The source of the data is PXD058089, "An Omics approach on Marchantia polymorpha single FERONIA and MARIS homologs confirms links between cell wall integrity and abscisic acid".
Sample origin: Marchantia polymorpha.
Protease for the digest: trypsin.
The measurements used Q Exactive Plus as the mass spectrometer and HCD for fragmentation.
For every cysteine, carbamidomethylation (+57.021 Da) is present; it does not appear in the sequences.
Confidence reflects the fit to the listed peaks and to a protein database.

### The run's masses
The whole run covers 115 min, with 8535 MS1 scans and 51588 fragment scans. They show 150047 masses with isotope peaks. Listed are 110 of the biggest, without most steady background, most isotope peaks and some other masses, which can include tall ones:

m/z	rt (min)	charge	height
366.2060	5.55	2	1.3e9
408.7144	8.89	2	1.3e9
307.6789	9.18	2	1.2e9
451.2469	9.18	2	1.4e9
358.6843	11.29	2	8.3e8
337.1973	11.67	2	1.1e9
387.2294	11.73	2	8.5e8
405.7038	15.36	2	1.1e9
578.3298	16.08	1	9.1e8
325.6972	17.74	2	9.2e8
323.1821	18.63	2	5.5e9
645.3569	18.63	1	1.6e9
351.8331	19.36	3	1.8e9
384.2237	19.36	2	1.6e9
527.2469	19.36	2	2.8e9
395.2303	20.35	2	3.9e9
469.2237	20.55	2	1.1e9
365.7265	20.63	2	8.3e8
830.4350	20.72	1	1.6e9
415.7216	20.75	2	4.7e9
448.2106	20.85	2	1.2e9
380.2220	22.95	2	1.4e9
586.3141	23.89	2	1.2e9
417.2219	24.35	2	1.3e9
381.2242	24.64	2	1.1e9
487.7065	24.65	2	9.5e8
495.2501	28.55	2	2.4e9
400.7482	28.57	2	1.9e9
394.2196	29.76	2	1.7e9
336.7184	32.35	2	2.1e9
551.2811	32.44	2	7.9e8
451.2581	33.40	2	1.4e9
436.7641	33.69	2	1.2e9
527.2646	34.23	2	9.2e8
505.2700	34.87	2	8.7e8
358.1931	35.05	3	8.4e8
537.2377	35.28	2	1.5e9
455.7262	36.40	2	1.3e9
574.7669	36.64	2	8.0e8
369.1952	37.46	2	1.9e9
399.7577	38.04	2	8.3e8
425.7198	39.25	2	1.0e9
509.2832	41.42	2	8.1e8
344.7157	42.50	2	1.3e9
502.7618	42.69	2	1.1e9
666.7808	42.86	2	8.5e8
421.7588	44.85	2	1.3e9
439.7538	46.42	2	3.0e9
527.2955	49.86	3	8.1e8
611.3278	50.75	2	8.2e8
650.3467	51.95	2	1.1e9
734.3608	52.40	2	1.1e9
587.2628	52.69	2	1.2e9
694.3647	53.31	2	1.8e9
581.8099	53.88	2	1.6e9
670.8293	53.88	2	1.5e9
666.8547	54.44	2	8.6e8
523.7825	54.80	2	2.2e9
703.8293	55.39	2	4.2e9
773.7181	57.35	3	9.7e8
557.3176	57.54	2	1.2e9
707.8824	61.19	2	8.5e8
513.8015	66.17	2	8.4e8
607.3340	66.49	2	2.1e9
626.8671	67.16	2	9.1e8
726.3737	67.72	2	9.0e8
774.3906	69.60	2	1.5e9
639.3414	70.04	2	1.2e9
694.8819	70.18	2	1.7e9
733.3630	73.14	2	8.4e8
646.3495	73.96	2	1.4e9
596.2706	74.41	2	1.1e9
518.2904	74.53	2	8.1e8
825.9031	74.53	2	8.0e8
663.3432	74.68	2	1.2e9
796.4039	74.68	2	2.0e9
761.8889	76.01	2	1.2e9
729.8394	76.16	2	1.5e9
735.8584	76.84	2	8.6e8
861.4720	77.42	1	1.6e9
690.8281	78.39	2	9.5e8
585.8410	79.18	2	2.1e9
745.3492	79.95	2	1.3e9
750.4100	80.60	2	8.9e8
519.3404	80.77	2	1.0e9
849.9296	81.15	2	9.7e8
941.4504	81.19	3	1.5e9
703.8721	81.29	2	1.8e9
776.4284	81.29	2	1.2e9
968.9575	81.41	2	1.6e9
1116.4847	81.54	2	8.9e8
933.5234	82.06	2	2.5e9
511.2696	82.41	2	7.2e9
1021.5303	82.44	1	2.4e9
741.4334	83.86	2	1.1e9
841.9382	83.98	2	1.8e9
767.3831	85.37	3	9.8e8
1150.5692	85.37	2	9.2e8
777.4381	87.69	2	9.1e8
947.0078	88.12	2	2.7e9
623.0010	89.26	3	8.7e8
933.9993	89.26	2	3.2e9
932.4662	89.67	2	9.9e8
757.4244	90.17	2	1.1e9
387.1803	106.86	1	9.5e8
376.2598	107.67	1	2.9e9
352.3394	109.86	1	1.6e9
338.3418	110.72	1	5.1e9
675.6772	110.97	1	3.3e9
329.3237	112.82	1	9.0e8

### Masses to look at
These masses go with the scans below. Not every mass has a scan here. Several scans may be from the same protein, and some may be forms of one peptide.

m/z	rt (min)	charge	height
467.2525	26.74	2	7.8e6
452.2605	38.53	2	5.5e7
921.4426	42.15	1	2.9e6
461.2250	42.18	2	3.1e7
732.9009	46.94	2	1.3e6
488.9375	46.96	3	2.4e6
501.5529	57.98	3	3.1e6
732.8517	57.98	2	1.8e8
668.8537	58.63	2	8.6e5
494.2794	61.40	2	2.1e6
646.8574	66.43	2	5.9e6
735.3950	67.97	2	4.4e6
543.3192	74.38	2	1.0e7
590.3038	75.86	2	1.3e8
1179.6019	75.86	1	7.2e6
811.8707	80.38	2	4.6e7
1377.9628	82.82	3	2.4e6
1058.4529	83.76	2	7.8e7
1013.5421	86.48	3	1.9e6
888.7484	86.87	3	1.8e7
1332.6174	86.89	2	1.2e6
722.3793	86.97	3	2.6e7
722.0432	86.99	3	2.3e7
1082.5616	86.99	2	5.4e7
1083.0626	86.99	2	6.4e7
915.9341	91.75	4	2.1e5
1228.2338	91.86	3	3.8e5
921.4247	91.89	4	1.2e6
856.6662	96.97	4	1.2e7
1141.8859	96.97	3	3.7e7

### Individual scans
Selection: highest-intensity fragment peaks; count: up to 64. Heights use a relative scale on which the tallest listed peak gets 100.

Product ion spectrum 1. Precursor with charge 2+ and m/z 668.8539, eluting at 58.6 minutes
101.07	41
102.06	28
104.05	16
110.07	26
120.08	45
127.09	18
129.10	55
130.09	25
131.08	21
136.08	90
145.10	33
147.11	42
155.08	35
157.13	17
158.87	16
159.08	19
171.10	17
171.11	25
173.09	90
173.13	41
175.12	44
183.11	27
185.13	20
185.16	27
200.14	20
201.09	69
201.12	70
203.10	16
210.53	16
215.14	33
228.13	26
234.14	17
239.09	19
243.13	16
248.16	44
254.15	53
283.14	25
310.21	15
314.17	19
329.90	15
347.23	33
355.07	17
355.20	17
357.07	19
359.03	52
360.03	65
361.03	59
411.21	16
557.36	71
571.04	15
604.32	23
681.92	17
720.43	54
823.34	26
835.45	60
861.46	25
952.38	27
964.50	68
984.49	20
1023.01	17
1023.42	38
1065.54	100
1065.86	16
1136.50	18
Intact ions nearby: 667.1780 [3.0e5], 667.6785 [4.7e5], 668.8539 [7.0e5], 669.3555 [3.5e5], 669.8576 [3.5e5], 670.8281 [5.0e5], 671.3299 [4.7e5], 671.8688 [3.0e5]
Candidate: ATVTEDYPLVTK - near certain
From: Uncharacterized protein (AXG93_2381s1380, A0A176VQ56)
Assigned peaks: 1065.54 y9 | 136.08 imm(Y) | 173.09 b2 | 557.36 y5 | 964.50 y8 | 835.45 y7 | 129.10 y1-H2O | 720.43 y6 | 254.15 b3-H2O | 248.16 y2 | 147.11 y1 | 155.08 b2-H2O | 347.23 y3 | 145.10 a2 | 102.06 imm(E) | 130.09 y1-NH3 | 355.20 b4-H2O

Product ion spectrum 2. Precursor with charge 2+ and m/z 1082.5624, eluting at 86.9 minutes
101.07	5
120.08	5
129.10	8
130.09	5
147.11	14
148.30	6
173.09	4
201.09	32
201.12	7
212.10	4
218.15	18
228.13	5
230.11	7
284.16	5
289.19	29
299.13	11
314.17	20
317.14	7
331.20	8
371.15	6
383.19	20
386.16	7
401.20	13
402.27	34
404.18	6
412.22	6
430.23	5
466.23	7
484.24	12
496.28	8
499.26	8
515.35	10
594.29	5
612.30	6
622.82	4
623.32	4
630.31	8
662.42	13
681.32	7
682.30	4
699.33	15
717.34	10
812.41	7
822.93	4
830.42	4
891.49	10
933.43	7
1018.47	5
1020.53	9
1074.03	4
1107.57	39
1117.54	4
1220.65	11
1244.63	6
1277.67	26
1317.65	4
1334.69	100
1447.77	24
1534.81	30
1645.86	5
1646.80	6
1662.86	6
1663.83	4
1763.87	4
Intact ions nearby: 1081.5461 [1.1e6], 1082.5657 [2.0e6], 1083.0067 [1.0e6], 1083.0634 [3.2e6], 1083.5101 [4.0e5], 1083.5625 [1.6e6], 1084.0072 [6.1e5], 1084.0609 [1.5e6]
Candidate: AEISTQSIGGLSENDFILAAK - near certain
From: 4a-hydroxytetrahydrobiopterin dehydratase (AXG93_2415s1570, A0A176VWP9)
Assigned peaks: 1334.69 y13 | 1107.57 y10 | 402.27 y4 | 201.09 b2 | 1534.81 y15 | 289.19 y3 | 1277.67 y12 | 1447.77 y14 | 314.17 b3 | 383.19 b4-H2O | 218.15 y2 | 699.33 b7-H2O | 147.11 y1 | 401.20 b4 | 662.42 y6 | 484.24 b5-H2O | 299.13 STQ-H2O internal | 1220.65 y11 | 717.34 b7 | 515.35 y5 | 891.49 y8 | 1020.53 y9 | 129.10 y1-H2O | 630.31 b6 | 230.11 TQ internal | 317.14 STQ internal | 201.12 y2-NH3 | 812.41 b8-H2O | 1662.86 y16 | 404.18 STQS internal | 612.30 b6-H2O | 101.07 imm(Q) | 228.13 IGG internal | 430.23 ISTQ internal | 120.08 imm(F) | 130.09 y1-NH3 | 173.09 a2 | 830.42 b8 | 212.10 TQ-H2O internal | 822.93 y16-H2O++

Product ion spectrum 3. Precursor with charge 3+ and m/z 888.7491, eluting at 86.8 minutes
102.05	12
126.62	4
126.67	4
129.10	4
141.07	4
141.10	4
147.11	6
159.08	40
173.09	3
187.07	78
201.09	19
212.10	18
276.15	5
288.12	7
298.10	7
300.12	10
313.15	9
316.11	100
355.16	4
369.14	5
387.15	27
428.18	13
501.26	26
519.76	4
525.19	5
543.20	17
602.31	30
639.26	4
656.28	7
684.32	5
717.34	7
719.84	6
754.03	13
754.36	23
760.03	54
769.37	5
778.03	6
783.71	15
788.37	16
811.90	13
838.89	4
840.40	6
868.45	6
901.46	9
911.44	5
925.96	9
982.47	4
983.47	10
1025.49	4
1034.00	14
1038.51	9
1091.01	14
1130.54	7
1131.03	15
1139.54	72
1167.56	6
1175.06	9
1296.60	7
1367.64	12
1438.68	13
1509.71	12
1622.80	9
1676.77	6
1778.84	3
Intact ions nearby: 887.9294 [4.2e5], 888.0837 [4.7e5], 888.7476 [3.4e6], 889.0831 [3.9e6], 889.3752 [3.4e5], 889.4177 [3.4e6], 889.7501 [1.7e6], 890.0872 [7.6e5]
Candidate: DAEAPNTDDILAAAEEHLADTPQEK - near certain
From: Uncharacterized protein (AXG93_2381s1380, A0A176VQ56)
Assigned peaks: 316.11 b3 | 187.07 b2 | 1139.54 y21++ | 159.08 a2 | 602.31 y5 | 387.15 b4 | 501.26 y4 | 201.09 AE internal | 212.10 PN internal | 543.20 PNTDD internal | 788.37 y7 | 783.71 y22+++ | 1131.03 y21-H2O++ isotope | 1034.00 y19++ | 1091.01 y20++ | 1438.68 y13 | 811.90 y15++ | 428.18 PNTD internal | 1509.71 y14 | 102.05 imm(E) | 1367.64 y12 | 983.47 y18++ | 313.15 PNT internal | 925.96 y17++ | 901.46 y8 | 1175.06 y22++ | 1038.51 y9 | 1622.80 y15 | 1130.54 y21-H2O++ | 288.12 a3 | 1296.60 y11 | 656.28 PNTDDI internal | 717.34 y6 | 298.10 b3-H2O | 1167.56 y10 | 868.45 y16++ | 719.84 y13++ | 147.11 y1 | 369.14 b4-H2O | 276.15 y2 | 684.32 y12++ | 519.76 y9++ | 129.10 y1-H2O | 355.16 PQE internal | 173.09 AE-CO internal

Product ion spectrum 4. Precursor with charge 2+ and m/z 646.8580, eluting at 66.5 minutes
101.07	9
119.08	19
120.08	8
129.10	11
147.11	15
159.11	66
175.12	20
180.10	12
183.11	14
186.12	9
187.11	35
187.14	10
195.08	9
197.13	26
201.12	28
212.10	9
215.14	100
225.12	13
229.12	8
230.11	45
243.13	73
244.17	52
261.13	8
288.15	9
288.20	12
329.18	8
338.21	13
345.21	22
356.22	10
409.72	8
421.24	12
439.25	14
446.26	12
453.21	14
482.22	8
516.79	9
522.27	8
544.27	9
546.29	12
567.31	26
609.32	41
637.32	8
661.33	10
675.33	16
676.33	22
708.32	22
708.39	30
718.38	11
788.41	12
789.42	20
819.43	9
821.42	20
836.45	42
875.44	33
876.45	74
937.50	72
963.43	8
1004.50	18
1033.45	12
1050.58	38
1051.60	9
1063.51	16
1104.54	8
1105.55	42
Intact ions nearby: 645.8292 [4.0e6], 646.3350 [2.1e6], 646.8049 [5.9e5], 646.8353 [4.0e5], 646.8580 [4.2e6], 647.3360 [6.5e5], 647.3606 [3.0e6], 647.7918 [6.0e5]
Candidate: ELLTQVYTTPK - near certain
From: Brix domain-containing protein (Mp_4g04670, A0AAF6B6E0)
Assigned peaks: 215.14 a2 | 243.13 b2 | 937.50 y8 | 244.17 y2 | 230.11 TQ internal | 836.45 y7 | 609.32 y5 | 1050.58 y9 | 708.39 y6 | 567.31 b5-H2O | 345.21 y3 | 147.11 y1 | 439.25 b4-H2O | 225.12 b2-H2O | 338.21 b3-H2O | 446.26 y4 | 129.10 y1-H2O | 356.22 b3 | 516.79 y9-H2O++ | 101.07 imm(Q) | 819.43 y7-NH3 | 212.10 TQ-H2O internal | 409.72 y7-H2O++ | 329.18 TQV internal
Probable second peptide in the scan: SVTQSLEEEIR (2+, m/z 645.83): 175.12 y1 | 187.11 b2 | 288.15 b3 | 288.20 y2 | 546.29 y4 | 675.33 y5 | 788.41 y6 | 875.44 y7

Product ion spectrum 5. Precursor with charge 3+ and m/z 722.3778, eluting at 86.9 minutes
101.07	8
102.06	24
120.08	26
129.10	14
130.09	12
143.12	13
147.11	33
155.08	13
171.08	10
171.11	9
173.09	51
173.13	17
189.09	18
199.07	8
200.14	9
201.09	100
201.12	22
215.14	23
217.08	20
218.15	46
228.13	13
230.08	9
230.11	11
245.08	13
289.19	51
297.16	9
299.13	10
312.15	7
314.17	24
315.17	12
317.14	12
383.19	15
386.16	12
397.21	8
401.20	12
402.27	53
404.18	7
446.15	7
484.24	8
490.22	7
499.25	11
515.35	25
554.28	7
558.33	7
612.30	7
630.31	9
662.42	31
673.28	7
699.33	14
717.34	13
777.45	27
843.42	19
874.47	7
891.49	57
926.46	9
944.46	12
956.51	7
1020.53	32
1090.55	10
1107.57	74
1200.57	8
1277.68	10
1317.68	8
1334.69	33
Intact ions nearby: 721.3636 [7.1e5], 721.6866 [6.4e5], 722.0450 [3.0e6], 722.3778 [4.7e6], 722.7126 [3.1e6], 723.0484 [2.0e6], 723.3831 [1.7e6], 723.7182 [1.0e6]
Candidate: AEISTQSIGGLSENDFILAAK at M+1 - near certain
From: 4a-hydroxytetrahydrobiopterin dehydratase (AXG93_2415s1570, A0A176VWP9)
Assigned peaks: 201.09 b2 | 1107.57 y10 | 891.49 y8 | 402.27 y4 | 173.09 a2 | 289.19 y3 | 218.15 y2 | 1334.69 y13 | 147.11 y1 | 1020.53 y9 | 662.42 y6 | 777.45 y7 | 120.08 imm(F) | 515.35 y5 | 102.06 imm(E) | 314.17 b3 | 201.12 y2-NH3 | 217.08 SE internal | 189.09 ST internal | 383.19 b4-H2O | 699.33 b7-H2O | 129.10 y1-H2O | 717.34 b7 | 228.13 IGG internal | 143.12 IG-CO internal | 130.09 y1-NH3 | 317.14 STQ internal | 401.20 b4 | 944.46 b10 | 315.17 SIGG internal | 230.11 TQ internal | 299.13 STQ-H2O internal | 1090.55 y10-NH3 | 171.08 ST-H2O internal | 1277.68 y12 | 926.46 b10-H2O | 171.11 IG internal | 200.14 y2-H2O | 230.08 ND internal | 199.07 SE-H2O internal | 484.24 b5-H2O | 1317.68 y13-NH3 | 101.07 imm(Q) | 874.47 y8-NH3 | 446.15 SEND internal | 612.30 b6-H2O | 554.28 y10++ | 404.18 STQS internal

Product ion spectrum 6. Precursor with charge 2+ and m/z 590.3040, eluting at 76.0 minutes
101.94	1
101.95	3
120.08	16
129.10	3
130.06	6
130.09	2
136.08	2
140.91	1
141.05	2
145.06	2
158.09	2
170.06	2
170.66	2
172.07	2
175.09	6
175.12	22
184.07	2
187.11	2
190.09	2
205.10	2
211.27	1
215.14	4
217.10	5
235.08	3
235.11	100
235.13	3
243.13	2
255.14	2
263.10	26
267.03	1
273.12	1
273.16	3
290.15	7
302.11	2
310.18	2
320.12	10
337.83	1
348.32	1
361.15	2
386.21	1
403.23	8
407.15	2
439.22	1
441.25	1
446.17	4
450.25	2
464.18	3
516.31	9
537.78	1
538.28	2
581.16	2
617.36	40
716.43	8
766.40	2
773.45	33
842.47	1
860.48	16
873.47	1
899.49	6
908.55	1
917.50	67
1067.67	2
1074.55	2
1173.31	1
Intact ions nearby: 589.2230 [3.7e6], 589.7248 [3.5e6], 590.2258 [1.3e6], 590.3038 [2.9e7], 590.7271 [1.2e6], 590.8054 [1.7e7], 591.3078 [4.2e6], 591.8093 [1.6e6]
Candidate: DFGSGVTLIDR - near certain
From: 4a-hydroxytetrahydrobiopterin dehydratase (AXG93_2415s1570, A0A176VWP9)
Assigned peaks: 235.11 a2 | 917.50 y9 | 617.36 y5 | 773.45 y7 | 263.10 b2 | 175.12 y1 | 120.08 imm(F) | 860.48 y8 | 320.12 b3 | 516.31 y4 | 403.23 y3 | 716.43 y6 | 290.15 y2 | 899.49 y9-H2O | 446.17 b5-H2O | 215.14 TL internal | 464.18 b5 | 450.25 y9-H2O++ | 205.10 FG internal | 145.06 GS internal | 302.11 b3-H2O | 407.15 b4 | 158.09 y1-NH3 | 273.12 y2-NH3 | 842.47 y8-H2O | 386.21 y3-NH3

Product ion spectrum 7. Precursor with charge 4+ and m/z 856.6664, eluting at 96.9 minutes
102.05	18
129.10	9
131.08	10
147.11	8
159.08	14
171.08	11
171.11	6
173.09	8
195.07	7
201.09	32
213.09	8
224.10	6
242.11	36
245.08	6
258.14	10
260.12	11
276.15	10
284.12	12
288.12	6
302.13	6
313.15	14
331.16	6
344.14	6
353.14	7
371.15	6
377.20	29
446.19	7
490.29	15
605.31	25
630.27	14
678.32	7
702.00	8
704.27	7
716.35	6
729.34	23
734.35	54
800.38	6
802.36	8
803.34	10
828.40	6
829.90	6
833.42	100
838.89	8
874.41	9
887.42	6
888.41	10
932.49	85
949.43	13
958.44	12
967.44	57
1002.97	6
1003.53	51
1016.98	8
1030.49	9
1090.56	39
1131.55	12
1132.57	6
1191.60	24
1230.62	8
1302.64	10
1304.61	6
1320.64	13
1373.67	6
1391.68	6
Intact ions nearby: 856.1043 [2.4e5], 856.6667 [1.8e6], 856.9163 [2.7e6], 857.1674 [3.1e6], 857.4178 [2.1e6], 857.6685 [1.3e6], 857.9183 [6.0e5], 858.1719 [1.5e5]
Candidate: ASTADEEVTSTIVKDEAADVAETSAVVEDLTEK - near certain
From: Uncharacterized protein (AXG93_2381s1380, A0A176VQ56)
Assigned peaks: 833.42 y7 | 932.49 y8 | 967.44 b19++ | 734.35 y6 | 1003.53 y9 | 1090.56 y10 | 242.11 b3-H2O | 201.09 EA internal | 377.20 y3 | 605.31 y5 | 1191.60 y11 | 102.05 imm(E) | 490.29 y4 | 159.08 b2 | 313.15 b4-H2O | 1320.64 y12 | 284.12 AET-H2O internal | 958.44 b19-H2O++ | 260.12 b3 | 1302.64 y12-H2O | 803.34 b8 | 258.14 y2-H2O | 131.08 a2 | 276.15 y2 | 874.41 b17++ | 129.10 y1-H2O | 147.11 y1 | 173.09 TA internal | 1016.98 b20++ | 838.89 b16++ | 704.27 b7 | 446.19 b5 | 1391.68 y13 | 1373.67 y13-H2O | 331.16 b4 | 245.08 DE internal | 716.35 y6-H2O | 171.11 VA internal | 288.12 TAD internal | 344.14 VED internal | 1304.61 b13 | 302.13 AET internal

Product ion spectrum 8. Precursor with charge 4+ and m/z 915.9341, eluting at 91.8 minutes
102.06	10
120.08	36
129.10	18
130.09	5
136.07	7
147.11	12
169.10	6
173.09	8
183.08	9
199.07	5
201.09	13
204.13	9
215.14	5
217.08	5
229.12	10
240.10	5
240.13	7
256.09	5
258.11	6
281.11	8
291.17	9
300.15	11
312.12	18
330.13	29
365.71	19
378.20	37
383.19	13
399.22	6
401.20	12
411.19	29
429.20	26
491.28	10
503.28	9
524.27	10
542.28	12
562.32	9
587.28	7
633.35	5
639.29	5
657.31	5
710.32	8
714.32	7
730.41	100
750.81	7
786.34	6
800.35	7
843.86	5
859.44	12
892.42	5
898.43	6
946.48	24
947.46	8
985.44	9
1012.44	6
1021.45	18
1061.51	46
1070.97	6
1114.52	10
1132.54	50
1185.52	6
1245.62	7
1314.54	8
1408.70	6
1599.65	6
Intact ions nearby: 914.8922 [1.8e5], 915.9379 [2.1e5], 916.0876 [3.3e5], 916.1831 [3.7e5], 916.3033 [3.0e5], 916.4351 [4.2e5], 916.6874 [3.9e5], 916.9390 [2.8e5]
Candidate: EAEVIDAVEDNFVTHADEGVSSTLADSEPAAISSGK - near certain
From: Uncharacterized protein (AXG93_2381s1380, A0A176VQ56)
Assigned peaks: 730.41 y8 | 1132.54 y12 | 1061.51 y11 | 378.20 y4 | 120.08 imm(F) | 330.13 b3 | 411.19 b4-H2O | 429.20 b4 | 946.48 y10 | 365.71 y8++ | 1021.45 b19++ | 312.12 b3-H2O | 129.10 y1-H2O | 201.09 b2 | 147.11 y1 | 401.20 a4 | 542.28 b5 | 859.44 y9 | 300.15 AEV internal | 229.12 EV internal | 524.27 b5-H2O | 491.28 y5 | 102.06 a1 | 204.13 y2 | 562.32 y6 | 183.08 b2-H2O | 291.17 y3 | 173.09 a2 | 240.13 PAA internal | 1245.62 y13 | 169.10 PA internal | 1012.44 b19-H2O++ | 399.22 VIDA internal | 1185.52 b11 | 130.09 y1-NH3 | 217.08 SE internal | 215.14 TL internal | 657.31 b6 | 639.29 b6-H2O | 199.07 SE-H2O internal | 633.35 y7

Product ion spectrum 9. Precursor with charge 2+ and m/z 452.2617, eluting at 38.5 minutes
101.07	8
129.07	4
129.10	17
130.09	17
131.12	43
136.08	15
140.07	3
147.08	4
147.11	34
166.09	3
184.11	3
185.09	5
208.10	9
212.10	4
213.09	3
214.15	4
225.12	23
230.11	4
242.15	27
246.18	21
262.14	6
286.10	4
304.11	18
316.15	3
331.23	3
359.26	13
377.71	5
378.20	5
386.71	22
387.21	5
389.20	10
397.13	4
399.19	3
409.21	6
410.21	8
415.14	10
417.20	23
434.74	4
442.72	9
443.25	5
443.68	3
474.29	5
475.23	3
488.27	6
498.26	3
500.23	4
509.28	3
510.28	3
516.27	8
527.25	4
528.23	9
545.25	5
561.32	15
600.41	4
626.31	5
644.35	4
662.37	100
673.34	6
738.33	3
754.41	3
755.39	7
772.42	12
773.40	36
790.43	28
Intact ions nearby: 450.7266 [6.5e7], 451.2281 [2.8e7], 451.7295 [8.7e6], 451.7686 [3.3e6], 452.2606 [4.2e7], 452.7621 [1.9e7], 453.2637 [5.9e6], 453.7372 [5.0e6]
Candidate: IQTSDLVK - near certain
From: 4a-hydroxytetrahydrobiopterin dehydratase (AXG93_2415s1570, A0A176VWP9)
Assigned peaks: 662.37 y6 | 773.40 y7-NH3 | 147.11 y1 | 790.43 y7 | 242.15 b2 | 225.12 b2-NH3 | 417.20 TSDL internal | 386.71 y7-H2O++ | 246.18 y2 | 304.11 TSD internal | 129.10 y1-H2O | 130.09 y1-NH3 | 561.32 y5 | 359.26 y3 | 772.42 y7-H2O | 528.23 b5-NH3 | 101.07 imm(Q) | 387.21 y7-NH3++ | 474.29 y4 | 545.25 b5 | 443.25 p-H2O++ | 286.10 TSD-H2O internal | 212.10 QT-H2O internal | 214.15 a2 | 230.11 QT internal | 527.25 b5-H2O | 316.15 SDL internal

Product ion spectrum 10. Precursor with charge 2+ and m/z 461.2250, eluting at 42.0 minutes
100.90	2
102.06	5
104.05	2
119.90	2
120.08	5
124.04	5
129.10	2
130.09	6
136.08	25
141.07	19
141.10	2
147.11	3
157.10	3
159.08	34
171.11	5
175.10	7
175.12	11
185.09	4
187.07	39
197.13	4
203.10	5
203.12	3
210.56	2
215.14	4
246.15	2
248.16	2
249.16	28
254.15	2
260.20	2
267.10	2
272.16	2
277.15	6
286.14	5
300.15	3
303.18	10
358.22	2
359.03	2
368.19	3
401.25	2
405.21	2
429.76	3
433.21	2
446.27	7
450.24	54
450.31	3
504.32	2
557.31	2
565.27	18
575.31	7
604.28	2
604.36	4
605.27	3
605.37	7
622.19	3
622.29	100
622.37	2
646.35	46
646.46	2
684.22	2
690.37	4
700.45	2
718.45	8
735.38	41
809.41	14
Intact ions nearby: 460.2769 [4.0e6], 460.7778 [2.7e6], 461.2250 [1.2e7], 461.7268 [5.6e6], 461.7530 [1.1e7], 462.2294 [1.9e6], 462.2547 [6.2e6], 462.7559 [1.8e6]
Candidate: GEIGDFGAR - near certain
From: 4a-hydroxytetrahydrobiopterin dehydratase (AXG93_2415s1570, A0A176VWP9)
Assigned peaks: 622.29 y6 | 450.24 y4 | 735.38 y7 | 187.07 b2 | 159.08 a2 | 565.27 y5 | 175.12 y1 | 303.18 y3 | 120.08 imm(F) | 102.06 imm(E) | 171.11 IG internal | 286.14 IGD internal | 368.19 y7++ | 605.27 y6-NH3 | 300.15 b3 | 272.16 a3 | 246.15 y2

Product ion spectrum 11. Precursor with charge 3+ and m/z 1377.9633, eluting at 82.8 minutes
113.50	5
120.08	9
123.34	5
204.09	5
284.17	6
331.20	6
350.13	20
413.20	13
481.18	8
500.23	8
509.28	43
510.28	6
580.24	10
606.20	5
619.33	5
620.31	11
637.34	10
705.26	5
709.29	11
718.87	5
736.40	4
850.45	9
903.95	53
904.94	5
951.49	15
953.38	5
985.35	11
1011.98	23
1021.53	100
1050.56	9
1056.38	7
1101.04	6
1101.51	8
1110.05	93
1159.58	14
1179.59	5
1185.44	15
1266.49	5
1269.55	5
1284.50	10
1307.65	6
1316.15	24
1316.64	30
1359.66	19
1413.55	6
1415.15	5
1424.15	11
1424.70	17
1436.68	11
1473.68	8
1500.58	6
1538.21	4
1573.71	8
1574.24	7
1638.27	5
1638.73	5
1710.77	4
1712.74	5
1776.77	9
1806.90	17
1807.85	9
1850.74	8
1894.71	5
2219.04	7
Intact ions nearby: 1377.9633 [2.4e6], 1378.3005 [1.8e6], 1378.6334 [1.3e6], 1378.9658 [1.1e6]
Candidate: SDFMVEM[+15.9949]EAEVESPSEVPVSEPSSVEQEVTNVQPQHK at M+1 - near certain
From: Uncharacterized protein (AXG93_2381s1380, A0A176VQ56)
Assigned peaks: 1110.05 y20++ | 903.95 y16++ | 509.28 y4 | 1316.15 y24++ | 1011.98 y18++ | 350.13 b3 | 1359.66 y25++ | 1806.90 y16 | 951.49 y8 | 1185.44 b10 | 1159.58 y21++ | 413.20 VESP internal | 985.35 b8 | 620.31 y5-NH3 | 709.29 b6 | 1284.50 b11 | 637.34 y5 | 580.24 b5 | 120.08 imm(F) | 1050.56 y9 | 850.45 y7 | 500.23 PSSVE internal | 481.18 b4 | 1056.38 b9 | 1413.55 b12 | 1101.04 y20-H2O++ | 1500.58 b13 | 284.17 y2 | 1307.65 y11 | 1638.27 y30++ | 1266.49 b11-H2O | 718.87 y12++ | 736.40 y6

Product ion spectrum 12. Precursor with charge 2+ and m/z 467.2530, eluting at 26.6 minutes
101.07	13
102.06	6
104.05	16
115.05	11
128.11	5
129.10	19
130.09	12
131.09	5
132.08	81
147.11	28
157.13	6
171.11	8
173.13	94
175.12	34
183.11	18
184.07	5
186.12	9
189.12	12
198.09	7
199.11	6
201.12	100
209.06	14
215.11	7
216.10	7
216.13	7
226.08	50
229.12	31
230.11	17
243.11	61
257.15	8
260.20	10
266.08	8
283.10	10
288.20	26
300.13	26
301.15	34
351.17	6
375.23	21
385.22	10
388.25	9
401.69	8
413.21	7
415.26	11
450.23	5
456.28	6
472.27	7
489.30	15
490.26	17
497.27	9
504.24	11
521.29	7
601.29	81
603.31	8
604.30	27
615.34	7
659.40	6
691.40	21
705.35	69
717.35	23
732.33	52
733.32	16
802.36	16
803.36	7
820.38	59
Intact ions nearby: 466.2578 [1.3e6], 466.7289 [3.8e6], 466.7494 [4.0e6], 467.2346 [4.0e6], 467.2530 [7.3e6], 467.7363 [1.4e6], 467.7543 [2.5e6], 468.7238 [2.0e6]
Candidate: QNGLSSSLK - near certain
From: PHD-type domain-containing protein (Mp_3g09480, A0AAF6AZ23)
Assigned peaks: 243.11 b2 | 226.08 b2-NH3 | 147.11 y1 | 300.13 b3 | 691.40 y7 | 129.10 y1-H2O | 101.07 a1 | 130.09 y1-NH3 | 385.22 a4 | 260.20 y2 | 283.10 b3-NH3 | 521.29 y5 | 413.21 b4 | 215.11 a2
Probable second peptide in the scan: LDTNDSLR (2+, m/z 467.23): 175.12 y1 | 229.12 b2 | 288.20 y2 | 375.23 y3 | 604.30 y5 | 705.35 y6 | 820.38 y7

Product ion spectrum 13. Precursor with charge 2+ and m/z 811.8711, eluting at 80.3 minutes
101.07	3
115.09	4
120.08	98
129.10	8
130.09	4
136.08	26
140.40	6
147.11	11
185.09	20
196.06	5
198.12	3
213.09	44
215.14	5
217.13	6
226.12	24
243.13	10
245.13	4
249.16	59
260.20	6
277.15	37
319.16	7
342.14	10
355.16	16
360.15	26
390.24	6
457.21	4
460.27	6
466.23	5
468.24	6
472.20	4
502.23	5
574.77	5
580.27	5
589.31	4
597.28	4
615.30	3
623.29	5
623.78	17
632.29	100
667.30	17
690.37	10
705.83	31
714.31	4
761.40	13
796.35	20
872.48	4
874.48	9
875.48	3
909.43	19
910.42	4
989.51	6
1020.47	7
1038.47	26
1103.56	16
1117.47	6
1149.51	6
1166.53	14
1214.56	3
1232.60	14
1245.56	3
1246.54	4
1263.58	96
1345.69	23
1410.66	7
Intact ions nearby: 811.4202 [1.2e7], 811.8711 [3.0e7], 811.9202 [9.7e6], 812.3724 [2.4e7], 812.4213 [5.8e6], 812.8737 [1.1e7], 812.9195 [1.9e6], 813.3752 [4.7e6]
Candidate: DPFPQEIESNFGDK - near certain
From: 4a-hydroxytetrahydrobiopterin dehydratase (AXG93_2415s1570, A0A176VWP9)
Assigned peaks: 632.29 y11++ | 120.08 imm(F) | 1263.58 y11 | 213.09 b2 | 705.83 y12++ | 360.15 b3 | 1038.47 y9 | 226.12 PQ internal | 185.09 a2 | 796.35 y7 | 909.43 y8 | 667.30 y6 | 623.78 y11-NH3++ | 355.16 PQE internal | 1166.53 y10 | 147.11 y1 | 243.13 EI internal | 342.14 b3-H2O | 129.10 y1-H2O | 1410.66 y12 | 319.16 y3 | 1149.51 y10-NH3 | 468.24 PQEI internal | 217.13 PF-CO internal | 580.27 y5 | 215.14 EI-CO internal | 466.23 y4 | 502.23 FPQE internal | 574.77 y10-H2O++ | 623.29 y11-H2O++ | 245.13 PF internal | 457.21 b4 | 597.28 PQEIE internal | 714.31 b6 | 130.09 y1-NH3 | 198.12 PQ-CO internal | 101.07 imm(Q)
Probable second peptide in the scan: YILENDLATEAELK (2+, m/z 811.42): 260.20 y2 | 277.15 b2 | 390.24 b3 | 460.27 y4 | 690.37 y6 | 761.40 y7 | 874.48 y8 | 989.51 y9 | 1103.56 y10 | 1232.60 y11 | 1345.69 y12

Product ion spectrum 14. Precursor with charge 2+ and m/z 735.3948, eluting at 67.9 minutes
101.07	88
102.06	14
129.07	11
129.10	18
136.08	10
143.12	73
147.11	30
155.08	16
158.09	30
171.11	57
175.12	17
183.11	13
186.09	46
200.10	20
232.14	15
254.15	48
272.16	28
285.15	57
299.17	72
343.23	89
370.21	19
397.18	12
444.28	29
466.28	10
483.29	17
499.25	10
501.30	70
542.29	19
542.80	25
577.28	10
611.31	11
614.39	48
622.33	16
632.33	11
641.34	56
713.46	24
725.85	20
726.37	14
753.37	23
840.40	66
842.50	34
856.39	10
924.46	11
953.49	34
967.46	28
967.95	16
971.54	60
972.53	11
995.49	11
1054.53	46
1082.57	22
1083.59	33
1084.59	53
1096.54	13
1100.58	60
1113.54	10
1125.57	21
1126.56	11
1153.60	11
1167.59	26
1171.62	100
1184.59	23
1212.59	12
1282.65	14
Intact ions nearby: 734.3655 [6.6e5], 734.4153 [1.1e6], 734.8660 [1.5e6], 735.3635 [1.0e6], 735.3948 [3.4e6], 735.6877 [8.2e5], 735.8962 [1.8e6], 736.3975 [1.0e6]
Candidate: GLQAEEEVIGTPVK - near certain
From: Uncharacterized protein (AXG93_2381s1380, A0A176VQ56)
Assigned peaks: 1171.62 y11 | 343.23 y3 | 101.07 imm(Q) | 143.12 a2 | 299.17 b3 | 501.30 y5 | 971.54 y9 | 1100.58 y10 | 171.11 b2 | 641.34 y12-H2O++ | 614.39 y6 | 254.15 IGT-H2O internal | 842.50 y8 | 147.11 y1 | 444.28 y4 | 272.16 IGT internal | 713.46 y7 | 1082.57 y10-H2O | 370.21 b4 | 129.10 y1-H2O | 483.29 y5-H2O | 1282.65 y12-NH3 | 102.06 imm(E) | 1153.60 y11-H2O | 499.25 b5
Probable second peptide in the scan: AGAGSATLSMAYAAAR (2+, m/z 734.87): 129.07 b2 | 175.12 y1 | 200.10 b3 | 622.33 y6 | 753.37 y7 | 840.40 y8 | 953.49 y9 | 1054.53 y10 | 1125.57 y11

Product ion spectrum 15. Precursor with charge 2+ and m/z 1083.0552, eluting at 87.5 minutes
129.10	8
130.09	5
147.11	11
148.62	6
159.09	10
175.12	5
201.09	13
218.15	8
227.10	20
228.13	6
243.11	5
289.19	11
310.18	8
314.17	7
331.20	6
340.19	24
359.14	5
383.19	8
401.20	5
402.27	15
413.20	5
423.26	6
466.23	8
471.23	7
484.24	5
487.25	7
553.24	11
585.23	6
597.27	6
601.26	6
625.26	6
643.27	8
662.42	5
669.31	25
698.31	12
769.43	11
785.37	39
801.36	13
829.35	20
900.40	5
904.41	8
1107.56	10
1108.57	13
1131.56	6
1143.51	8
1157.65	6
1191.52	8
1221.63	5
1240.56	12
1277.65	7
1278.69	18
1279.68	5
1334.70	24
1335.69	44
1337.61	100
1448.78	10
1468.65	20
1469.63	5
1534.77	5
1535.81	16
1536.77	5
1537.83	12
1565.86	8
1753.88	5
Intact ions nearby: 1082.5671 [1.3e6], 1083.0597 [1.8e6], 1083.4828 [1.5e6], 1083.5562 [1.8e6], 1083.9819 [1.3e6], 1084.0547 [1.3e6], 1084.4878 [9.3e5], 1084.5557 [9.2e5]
Compared with scan 2, this peptide measures about 0.99 Da heavier. The peaks in common include that scan's b2, b3, b4, y1, y2, y3, y4 and y6. Moved by the same mass: that scan's y11 to 1221.63, y13 to 1335.69, y14 to 1448.78, y15 to 1535.81.
Candidate: AEISTQSIGGLSEN[+0.9840]DFILAAK - toss-up
From: 4a-hydroxytetrahydrobiopterin dehydratase (AXG93_2415s1570, A0A176VWP9), if the peptide is right
Assigned peaks: 1335.69 y13 | 1535.81 y15 | 402.27 y4 | 201.09 b2 | 289.19 y3 | 147.11 y1 | 1448.78 y14 | 383.19 b4-H2O | 129.10 y1-H2O | 218.15 y2 | 314.17 b3 | 228.13 IGG internal | 1221.63 y11 | 401.20 b4 | 484.24 b5-H2O | 130.09 y1-NH3 | 662.42 y6

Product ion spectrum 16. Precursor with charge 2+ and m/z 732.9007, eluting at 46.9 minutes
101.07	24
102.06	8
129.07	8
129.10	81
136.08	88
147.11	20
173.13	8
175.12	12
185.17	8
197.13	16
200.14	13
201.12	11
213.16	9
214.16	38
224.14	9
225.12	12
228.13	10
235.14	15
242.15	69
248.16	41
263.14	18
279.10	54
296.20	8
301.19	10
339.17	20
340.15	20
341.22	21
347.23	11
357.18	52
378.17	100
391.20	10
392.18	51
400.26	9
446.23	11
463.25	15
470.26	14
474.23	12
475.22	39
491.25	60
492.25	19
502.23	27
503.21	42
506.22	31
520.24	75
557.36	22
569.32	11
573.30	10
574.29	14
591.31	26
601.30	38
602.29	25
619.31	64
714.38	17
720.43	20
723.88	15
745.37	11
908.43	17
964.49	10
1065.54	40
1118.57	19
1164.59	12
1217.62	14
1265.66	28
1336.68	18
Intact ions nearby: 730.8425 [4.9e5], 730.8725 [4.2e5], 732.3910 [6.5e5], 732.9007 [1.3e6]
Against scan 1, the neutral mass is about 128.09 Da heavier. Recurring here: scan 1's y1, y2, y3, y5, y6, y8 and y9. Moved by the same mass: scan 1's b2 to 301.19 (b3 here).
Candidate: KATVTEDYPLVTK - near certain
From: Uncharacterized protein (AXG93_2381s1380, A0A176VQ56)
Assigned peaks: 136.08 imm(Y) | 129.10 y1-H2O | 248.16 y2 | 1065.54 y9 | 1265.66 y11 | 557.36 y5 | 147.11 y1 | 720.43 y6 | 1118.57 b10 | 1336.68 y12 | 908.43 b8 | 723.88 p-H2O++ | 1217.62 b11 | 200.14 b2 | 474.23 y8-NH3++ | 347.23 y3 | 745.37 b7 | 301.19 b3 | 964.49 y8 | 400.26 b4 | 102.06 imm(E)

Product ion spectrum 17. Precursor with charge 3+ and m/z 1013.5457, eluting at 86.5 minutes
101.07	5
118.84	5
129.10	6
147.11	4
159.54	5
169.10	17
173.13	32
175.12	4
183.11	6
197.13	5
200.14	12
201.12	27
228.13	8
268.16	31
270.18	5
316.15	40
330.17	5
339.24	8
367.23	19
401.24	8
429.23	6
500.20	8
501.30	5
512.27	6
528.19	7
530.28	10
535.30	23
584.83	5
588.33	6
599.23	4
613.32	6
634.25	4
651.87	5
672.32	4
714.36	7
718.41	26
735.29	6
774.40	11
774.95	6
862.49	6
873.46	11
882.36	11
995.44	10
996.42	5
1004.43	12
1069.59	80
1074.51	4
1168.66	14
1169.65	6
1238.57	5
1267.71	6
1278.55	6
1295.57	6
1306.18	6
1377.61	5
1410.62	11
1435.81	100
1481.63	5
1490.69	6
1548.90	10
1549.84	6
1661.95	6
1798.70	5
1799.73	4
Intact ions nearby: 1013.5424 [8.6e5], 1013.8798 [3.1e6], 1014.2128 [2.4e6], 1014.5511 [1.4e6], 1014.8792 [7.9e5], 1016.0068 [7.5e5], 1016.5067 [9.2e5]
Candidate: TVDITTTSSEGEGVLIPAVVPVVGESPKEK - near certain
From: Uncharacterized protein (AXG93_2381s1380, A0A176VQ56)
Assigned peaks: 1435.81 y14 | 1069.59 y10 | 316.15 b3 | 173.13 a2 | 268.16 PAV internal | 201.12 b2 | 718.41 y14++ | 535.30 y10++ | 367.23 PAVV internal | 169.10 PA internal | 1168.66 y11 | 873.46 y8 | 774.40 y7 | 1548.90 y15 | 530.28 b5 | 401.24 a4 | 714.36 b7-H2O | 613.32 b6-H2O | 429.23 b4 | 1267.71 y12 | 183.11 b2-H2O | 512.27 b5-H2O | 588.33 y5 | 774.95 y15++ | 129.10 y1-H2O | 330.17 DIT internal | 584.83 y11++ | 197.13 VP internal | 501.30 y4 | 270.18 GVL internal | 147.11 y1

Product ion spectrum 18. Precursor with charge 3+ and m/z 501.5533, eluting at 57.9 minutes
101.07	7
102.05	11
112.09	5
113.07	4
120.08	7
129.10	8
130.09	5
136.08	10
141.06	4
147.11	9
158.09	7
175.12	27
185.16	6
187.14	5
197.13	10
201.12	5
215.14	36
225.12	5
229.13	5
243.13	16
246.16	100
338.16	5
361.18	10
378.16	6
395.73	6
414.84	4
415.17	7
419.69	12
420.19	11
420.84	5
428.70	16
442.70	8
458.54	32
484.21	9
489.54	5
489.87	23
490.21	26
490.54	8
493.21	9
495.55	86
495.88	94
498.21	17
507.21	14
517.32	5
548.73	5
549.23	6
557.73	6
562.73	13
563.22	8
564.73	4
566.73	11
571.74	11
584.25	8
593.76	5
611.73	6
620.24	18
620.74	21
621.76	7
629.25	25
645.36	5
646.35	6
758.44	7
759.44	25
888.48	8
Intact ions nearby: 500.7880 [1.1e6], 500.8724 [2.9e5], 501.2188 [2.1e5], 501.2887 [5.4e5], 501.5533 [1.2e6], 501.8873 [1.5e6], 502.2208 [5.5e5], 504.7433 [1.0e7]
Candidate: ELQAIQYEEDAR and a calcium ion in place of two protons (+37.947 Da), position not fixed by the fragments - toss-up
From: Uncharacterized protein (AXG93_2381s1380, A0A176VQ56), if the peptide is right
Assigned peaks: 246.16 y2 | 495.88 p-NH3+++ | 495.55 p-H2O+++ | 215.14 a2 | 458.54 y11+++ | 175.12 y1 | 243.13 b2 | 566.73 y9++ | 102.05 a1 | 136.08 imm(Y) | 361.18 y3 | 621.76 y10-H2O++ | 158.09 y1-NH3 | 101.07 imm(Q) | 378.16 y9+++ | 229.13 y2-NH3 | 420.84 y10+++ | 112.09 imm(R-NH3) | 225.12 b2-H2O

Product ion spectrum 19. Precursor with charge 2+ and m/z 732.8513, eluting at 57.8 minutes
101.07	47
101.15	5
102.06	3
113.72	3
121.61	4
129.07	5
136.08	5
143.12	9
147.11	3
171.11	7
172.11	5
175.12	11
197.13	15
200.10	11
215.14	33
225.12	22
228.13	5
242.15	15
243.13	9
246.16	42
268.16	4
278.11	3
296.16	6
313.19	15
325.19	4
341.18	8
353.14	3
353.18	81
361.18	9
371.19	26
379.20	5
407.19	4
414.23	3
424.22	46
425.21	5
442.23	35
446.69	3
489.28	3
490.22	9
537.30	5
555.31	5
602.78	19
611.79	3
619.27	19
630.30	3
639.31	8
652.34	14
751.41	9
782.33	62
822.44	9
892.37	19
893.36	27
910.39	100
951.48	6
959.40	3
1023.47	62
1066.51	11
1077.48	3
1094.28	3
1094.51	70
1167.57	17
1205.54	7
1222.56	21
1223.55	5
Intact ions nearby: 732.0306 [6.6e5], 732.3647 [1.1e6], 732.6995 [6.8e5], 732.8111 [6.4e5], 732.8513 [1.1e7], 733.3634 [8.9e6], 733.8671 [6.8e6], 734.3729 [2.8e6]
Candidate: ELQAIQYEEDAR - near certain
From: Uncharacterized protein (AXG93_2381s1380, A0A176VQ56)
Assigned peaks: 910.39 y7 | 353.18 b3-H2O | 1094.51 y9 | 782.33 y6 | 1023.47 y8 | 101.07 imm(Q) | 424.22 b4-H2O | 246.16 y2 | 442.23 b4 | 215.14 a2 | 893.36 y7-NH3 | 371.19 b3 | 225.12 b2-H2O | 1222.56 y10 | 619.27 y5 | 602.78 y10-H2O++ | 892.37 y7-H2O | 242.15 LQ internal | 313.19 LQA internal | 200.10 QA internal | 175.12 y1 | 490.22 y4 | 243.13 b2 | 361.18 y3 | 1205.54 y10-NH3 | 555.31 b5 | 136.08 imm(Y) | 537.30 b5-H2O | 172.11 QA-CO internal | 611.79 y10++ | 446.69 y7-H2O++ | 414.23 a4 | 102.06 a1 | 1077.48 y9-NH3
Probable second peptide in the scan: GLQTDEAVYNTVR (2+, m/z 733.37): 171.11 b2 | 489.28 y4 | 652.34 y5 | 751.41 y6 | 822.44 y7 | 951.48 y8 | 1066.51 y9 | 1167.57 y10

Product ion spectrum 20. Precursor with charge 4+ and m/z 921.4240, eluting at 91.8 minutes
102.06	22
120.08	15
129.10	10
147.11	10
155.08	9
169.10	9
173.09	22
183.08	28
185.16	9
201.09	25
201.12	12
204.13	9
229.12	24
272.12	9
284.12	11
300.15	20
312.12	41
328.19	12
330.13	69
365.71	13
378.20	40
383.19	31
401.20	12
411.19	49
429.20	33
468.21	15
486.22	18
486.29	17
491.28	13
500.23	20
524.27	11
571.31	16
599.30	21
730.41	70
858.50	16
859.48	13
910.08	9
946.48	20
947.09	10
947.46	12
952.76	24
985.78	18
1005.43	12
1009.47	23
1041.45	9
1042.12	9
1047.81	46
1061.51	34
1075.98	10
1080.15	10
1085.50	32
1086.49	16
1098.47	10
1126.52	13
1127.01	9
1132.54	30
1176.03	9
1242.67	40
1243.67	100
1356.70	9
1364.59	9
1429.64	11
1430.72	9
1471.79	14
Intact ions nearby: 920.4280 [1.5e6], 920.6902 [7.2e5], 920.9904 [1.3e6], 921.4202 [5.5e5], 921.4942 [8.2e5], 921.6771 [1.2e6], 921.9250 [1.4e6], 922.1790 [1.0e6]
Against scan 8, the neutral mass is about 21.96 Da heavier. Recurring here: that scan's y2, y4, y5, y8, y8++, y10, y11 and y12.
Candidate: EAEVIDAVEDNFVTHADEGVSSTLADSEPAAISSGK, carrying a sodium ion in place of a proton (+21.982 Da) at an undetermined site - very likely
From: Uncharacterized protein (AXG93_2381s1380, A0A176VQ56)
Assigned peaks: 730.41 y8 | 330.13 b3 | 411.19 b4-H2O | 1047.81 y31+++ | 312.12 b3-H2O | 378.20 y4 | 1061.51 y11 | 429.20 b4 | 1085.50 y32+++ | 1132.54 y12 | 183.08 b2-H2O | 201.09 b2 | 229.12 EV internal | 952.76 y28+++ | 1009.47 y30+++ | 102.06 a1 | 173.09 a2 | 300.15 AEV internal | 946.48 y10 | 985.78 y29+++ | 120.08 imm(F) | 491.28 y5 | 1126.52 y23++ | 365.71 y8++ | 401.20 a4 | 328.19 VID internal | 201.12 VT internal | 524.27 b5-H2O | 129.10 y1-H2O | 147.11 y1 | 1075.98 y22++ | 204.13 y2 | 169.10 PA internal

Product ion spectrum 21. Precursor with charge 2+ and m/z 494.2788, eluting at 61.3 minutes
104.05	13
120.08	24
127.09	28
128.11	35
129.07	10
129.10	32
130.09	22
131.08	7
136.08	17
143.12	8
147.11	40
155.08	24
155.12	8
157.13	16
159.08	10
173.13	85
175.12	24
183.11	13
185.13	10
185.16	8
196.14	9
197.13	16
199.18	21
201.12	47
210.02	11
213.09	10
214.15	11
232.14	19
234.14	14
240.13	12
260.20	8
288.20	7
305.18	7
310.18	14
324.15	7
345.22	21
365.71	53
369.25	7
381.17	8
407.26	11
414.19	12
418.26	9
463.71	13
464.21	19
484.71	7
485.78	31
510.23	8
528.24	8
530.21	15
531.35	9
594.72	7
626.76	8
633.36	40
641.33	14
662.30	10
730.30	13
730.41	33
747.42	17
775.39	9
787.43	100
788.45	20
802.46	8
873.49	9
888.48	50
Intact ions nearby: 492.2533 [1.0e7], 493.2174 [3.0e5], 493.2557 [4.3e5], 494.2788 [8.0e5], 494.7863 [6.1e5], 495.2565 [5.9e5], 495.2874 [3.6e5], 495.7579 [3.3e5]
Candidate: VTGPPEFLK - near certain
From: Uncharacterized protein (Mp_1g09680, A0AAF6ANC6)
Assigned peaks: 787.43 y7 | 173.13 a2 | 365.71 y6++ | 888.48 y8 | 201.12 b2 | 633.36 y5 | 147.11 y1 | 730.41 y6 | 129.10 y1-H2O | 127.09 GP-CO internal | 120.08 imm(F) | 155.08 GP internal | 130.09 y1-NH3 | 183.11 b2-H2O | 240.13 b3-H2O | 407.26 y3 | 159.08 TG internal | 381.17 GPPE internal | 260.20 y2 | 131.08 TG-CO internal | 324.15 PPE internal

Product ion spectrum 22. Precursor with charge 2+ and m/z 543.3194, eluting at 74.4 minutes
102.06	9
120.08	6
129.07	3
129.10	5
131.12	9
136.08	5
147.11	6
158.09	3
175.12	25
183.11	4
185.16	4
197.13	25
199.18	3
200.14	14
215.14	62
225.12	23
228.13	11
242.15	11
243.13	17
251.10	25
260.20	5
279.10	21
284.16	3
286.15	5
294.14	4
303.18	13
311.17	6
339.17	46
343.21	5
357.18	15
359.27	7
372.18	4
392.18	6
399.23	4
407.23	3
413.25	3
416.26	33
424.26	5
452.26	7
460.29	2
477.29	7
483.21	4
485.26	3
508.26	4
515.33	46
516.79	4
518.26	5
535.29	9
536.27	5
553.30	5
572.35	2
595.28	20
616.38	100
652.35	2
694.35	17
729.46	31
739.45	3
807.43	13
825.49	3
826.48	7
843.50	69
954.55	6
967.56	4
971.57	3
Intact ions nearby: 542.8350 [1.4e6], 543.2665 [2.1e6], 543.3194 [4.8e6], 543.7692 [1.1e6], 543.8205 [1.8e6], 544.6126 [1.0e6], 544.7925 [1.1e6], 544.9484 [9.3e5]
Candidate: ELNLTVLQR - near certain
From: WH1 domain-containing protein (AXG93_1200s1480, A0A176WM05)
Assigned peaks: 616.38 y5 | 843.50 y7 | 215.14 a2 | 339.17 b3-H2O | 515.33 y4 | 416.26 y3 | 729.46 y6 | 175.12 y1 | 225.12 b2-H2O | 243.13 b2 | 357.18 b3 | 200.14 LN-CO internal | 303.18 y2 | 228.13 LN internal | 242.15 LQ internal | 102.06 a1 | 826.48 y7-NH3 | 553.30 b5-H2O | 286.15 y2-NH3 | 399.23 y3-NH3 | 413.25 y7-H2O++ | 825.49 y7-H2O | 158.09 y1-NH3

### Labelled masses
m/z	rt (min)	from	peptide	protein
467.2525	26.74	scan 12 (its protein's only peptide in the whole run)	QNGLSSSLK	PHD-type domain-containing protein (A0AAF6AZ23) (rests on one peptide)
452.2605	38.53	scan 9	IQTSDLVK	4a-hydroxytetrahydrobiopterin dehydratase (A0A176VWP9)
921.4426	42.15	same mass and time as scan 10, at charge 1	GEIGDFGAR	4a-hydroxytetrahydrobiopterin dehydratase (A0A176VWP9)
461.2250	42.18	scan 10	GEIGDFGAR	4a-hydroxytetrahydrobiopterin dehydratase (A0A176VWP9)
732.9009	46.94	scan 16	KATVTEDYPLVTK	Uncharacterized protein (A0A176VQ56)
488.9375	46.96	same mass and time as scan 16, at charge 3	KATVTEDYPLVTK	Uncharacterized protein (A0A176VQ56)
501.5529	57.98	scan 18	ELQAIQYEEDAR with a calcium ion in place of two protons (+37.947 Da); the site is not settled (only a guess)	Uncharacterized protein (A0A176VQ56), if the peptide is right
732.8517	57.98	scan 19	ELQAIQYEEDAR	Uncharacterized protein (A0A176VQ56)
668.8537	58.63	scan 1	ATVTEDYPLVTK	Uncharacterized protein (A0A176VQ56)
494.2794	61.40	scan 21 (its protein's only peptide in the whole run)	VTGPPEFLK	Uncharacterized protein (A0AAF6ANC6) (rests on one peptide)
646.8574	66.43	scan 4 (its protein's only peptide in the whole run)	ELLTQVYTTPK	Brix domain-containing protein (A0AAF6B6E0) (rests on one peptide)
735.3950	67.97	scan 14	GLQAEEEVIGTPVK	Uncharacterized protein (A0A176VQ56)
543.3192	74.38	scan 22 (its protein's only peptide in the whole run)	ELNLTVLQR	WH1 domain-containing protein (A0A176WM05) (rests on one peptide)
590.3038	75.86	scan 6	DFGSGVTLIDR	4a-hydroxytetrahydrobiopterin dehydratase (A0A176VWP9)
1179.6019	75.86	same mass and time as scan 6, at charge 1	DFGSGVTLIDR	4a-hydroxytetrahydrobiopterin dehydratase (A0A176VWP9)
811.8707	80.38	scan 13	DPFPQEIESNFGDK	4a-hydroxytetrahydrobiopterin dehydratase (A0A176VWP9)
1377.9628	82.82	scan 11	SDFMVEM[+15.9949]EAEVESPSEVPVSEPSSVEQEVTNVQPQHK at M+1	Uncharacterized protein (A0A176VQ56)
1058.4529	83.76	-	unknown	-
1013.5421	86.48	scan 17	TVDITTTSSEGEGVLIPAVVPVVGESPKEK	Uncharacterized protein (A0A176VQ56)
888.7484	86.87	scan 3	DAEAPNTDDILAAAEEHLADTPQEK	Uncharacterized protein (A0A176VQ56)
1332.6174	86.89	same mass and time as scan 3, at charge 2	DAEAPNTDDILAAAEEHLADTPQEK	Uncharacterized protein (A0A176VQ56)
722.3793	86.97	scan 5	AEISTQSIGGLSENDFILAAK at M+1	4a-hydroxytetrahydrobiopterin dehydratase (A0A176VWP9)
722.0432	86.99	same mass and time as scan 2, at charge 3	AEISTQSIGGLSENDFILAAK	4a-hydroxytetrahydrobiopterin dehydratase (A0A176VWP9)
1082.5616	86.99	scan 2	AEISTQSIGGLSENDFILAAK	4a-hydroxytetrahydrobiopterin dehydratase (A0A176VWP9)
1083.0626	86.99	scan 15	AEISTQSIGGLSEN[+0.9840]DFILAAK (uncertain)	4a-hydroxytetrahydrobiopterin dehydratase (A0A176VWP9), if the peptide is right
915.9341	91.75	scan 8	EAEVIDAVEDNFVTHADEGVSSTLADSEPAAISSGK	Uncharacterized protein (A0A176VQ56)
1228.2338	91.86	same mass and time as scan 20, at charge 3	EAEVIDAVEDNFVTHADEGVSSTLADSEPAAISSGK and a sodium ion in place of a proton (+21.982 Da), position not fixed by the fragments	Uncharacterized protein (A0A176VQ56)
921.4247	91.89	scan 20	EAEVIDAVEDNFVTHADEGVSSTLADSEPAAISSGK and a sodium ion in place of a proton (+21.982 Da), position not fixed by the fragments	Uncharacterized protein (A0A176VQ56)
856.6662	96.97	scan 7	ASTADEEVTSTIVKDEAADVAETSAVVEDLTEK	Uncharacterized protein (A0A176VQ56)
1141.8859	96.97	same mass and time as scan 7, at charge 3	ASTADEEVTSTIVKDEAADVAETSAVVEDLTEK	Uncharacterized protein (A0A176VQ56)

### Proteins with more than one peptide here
- Scans 1, 3, 7, 8, 11, 14, 16, 17, 19 and 20: 9 peptides of Uncharacterized protein (AXG93_2381s1380, A0A176VQ56). These scans cover residues 3490-3514, 3753-3766, 3800-3835, 3895-3939, 4068-4097, 4142-4178 and 4224-4236 of its 4266 residues. Scan 18 may belong here too.
- Scans 2, 5, 6, 9, 10 and 13: 5 peptides of 4a-hydroxytetrahydrobiopterin dehydratase (AXG93_2415s1570, A0A176VWP9). These scans cover residues 73-95, 164-174, 198-218 and 222-229 of its 235 residues. Scan 15 may belong here too.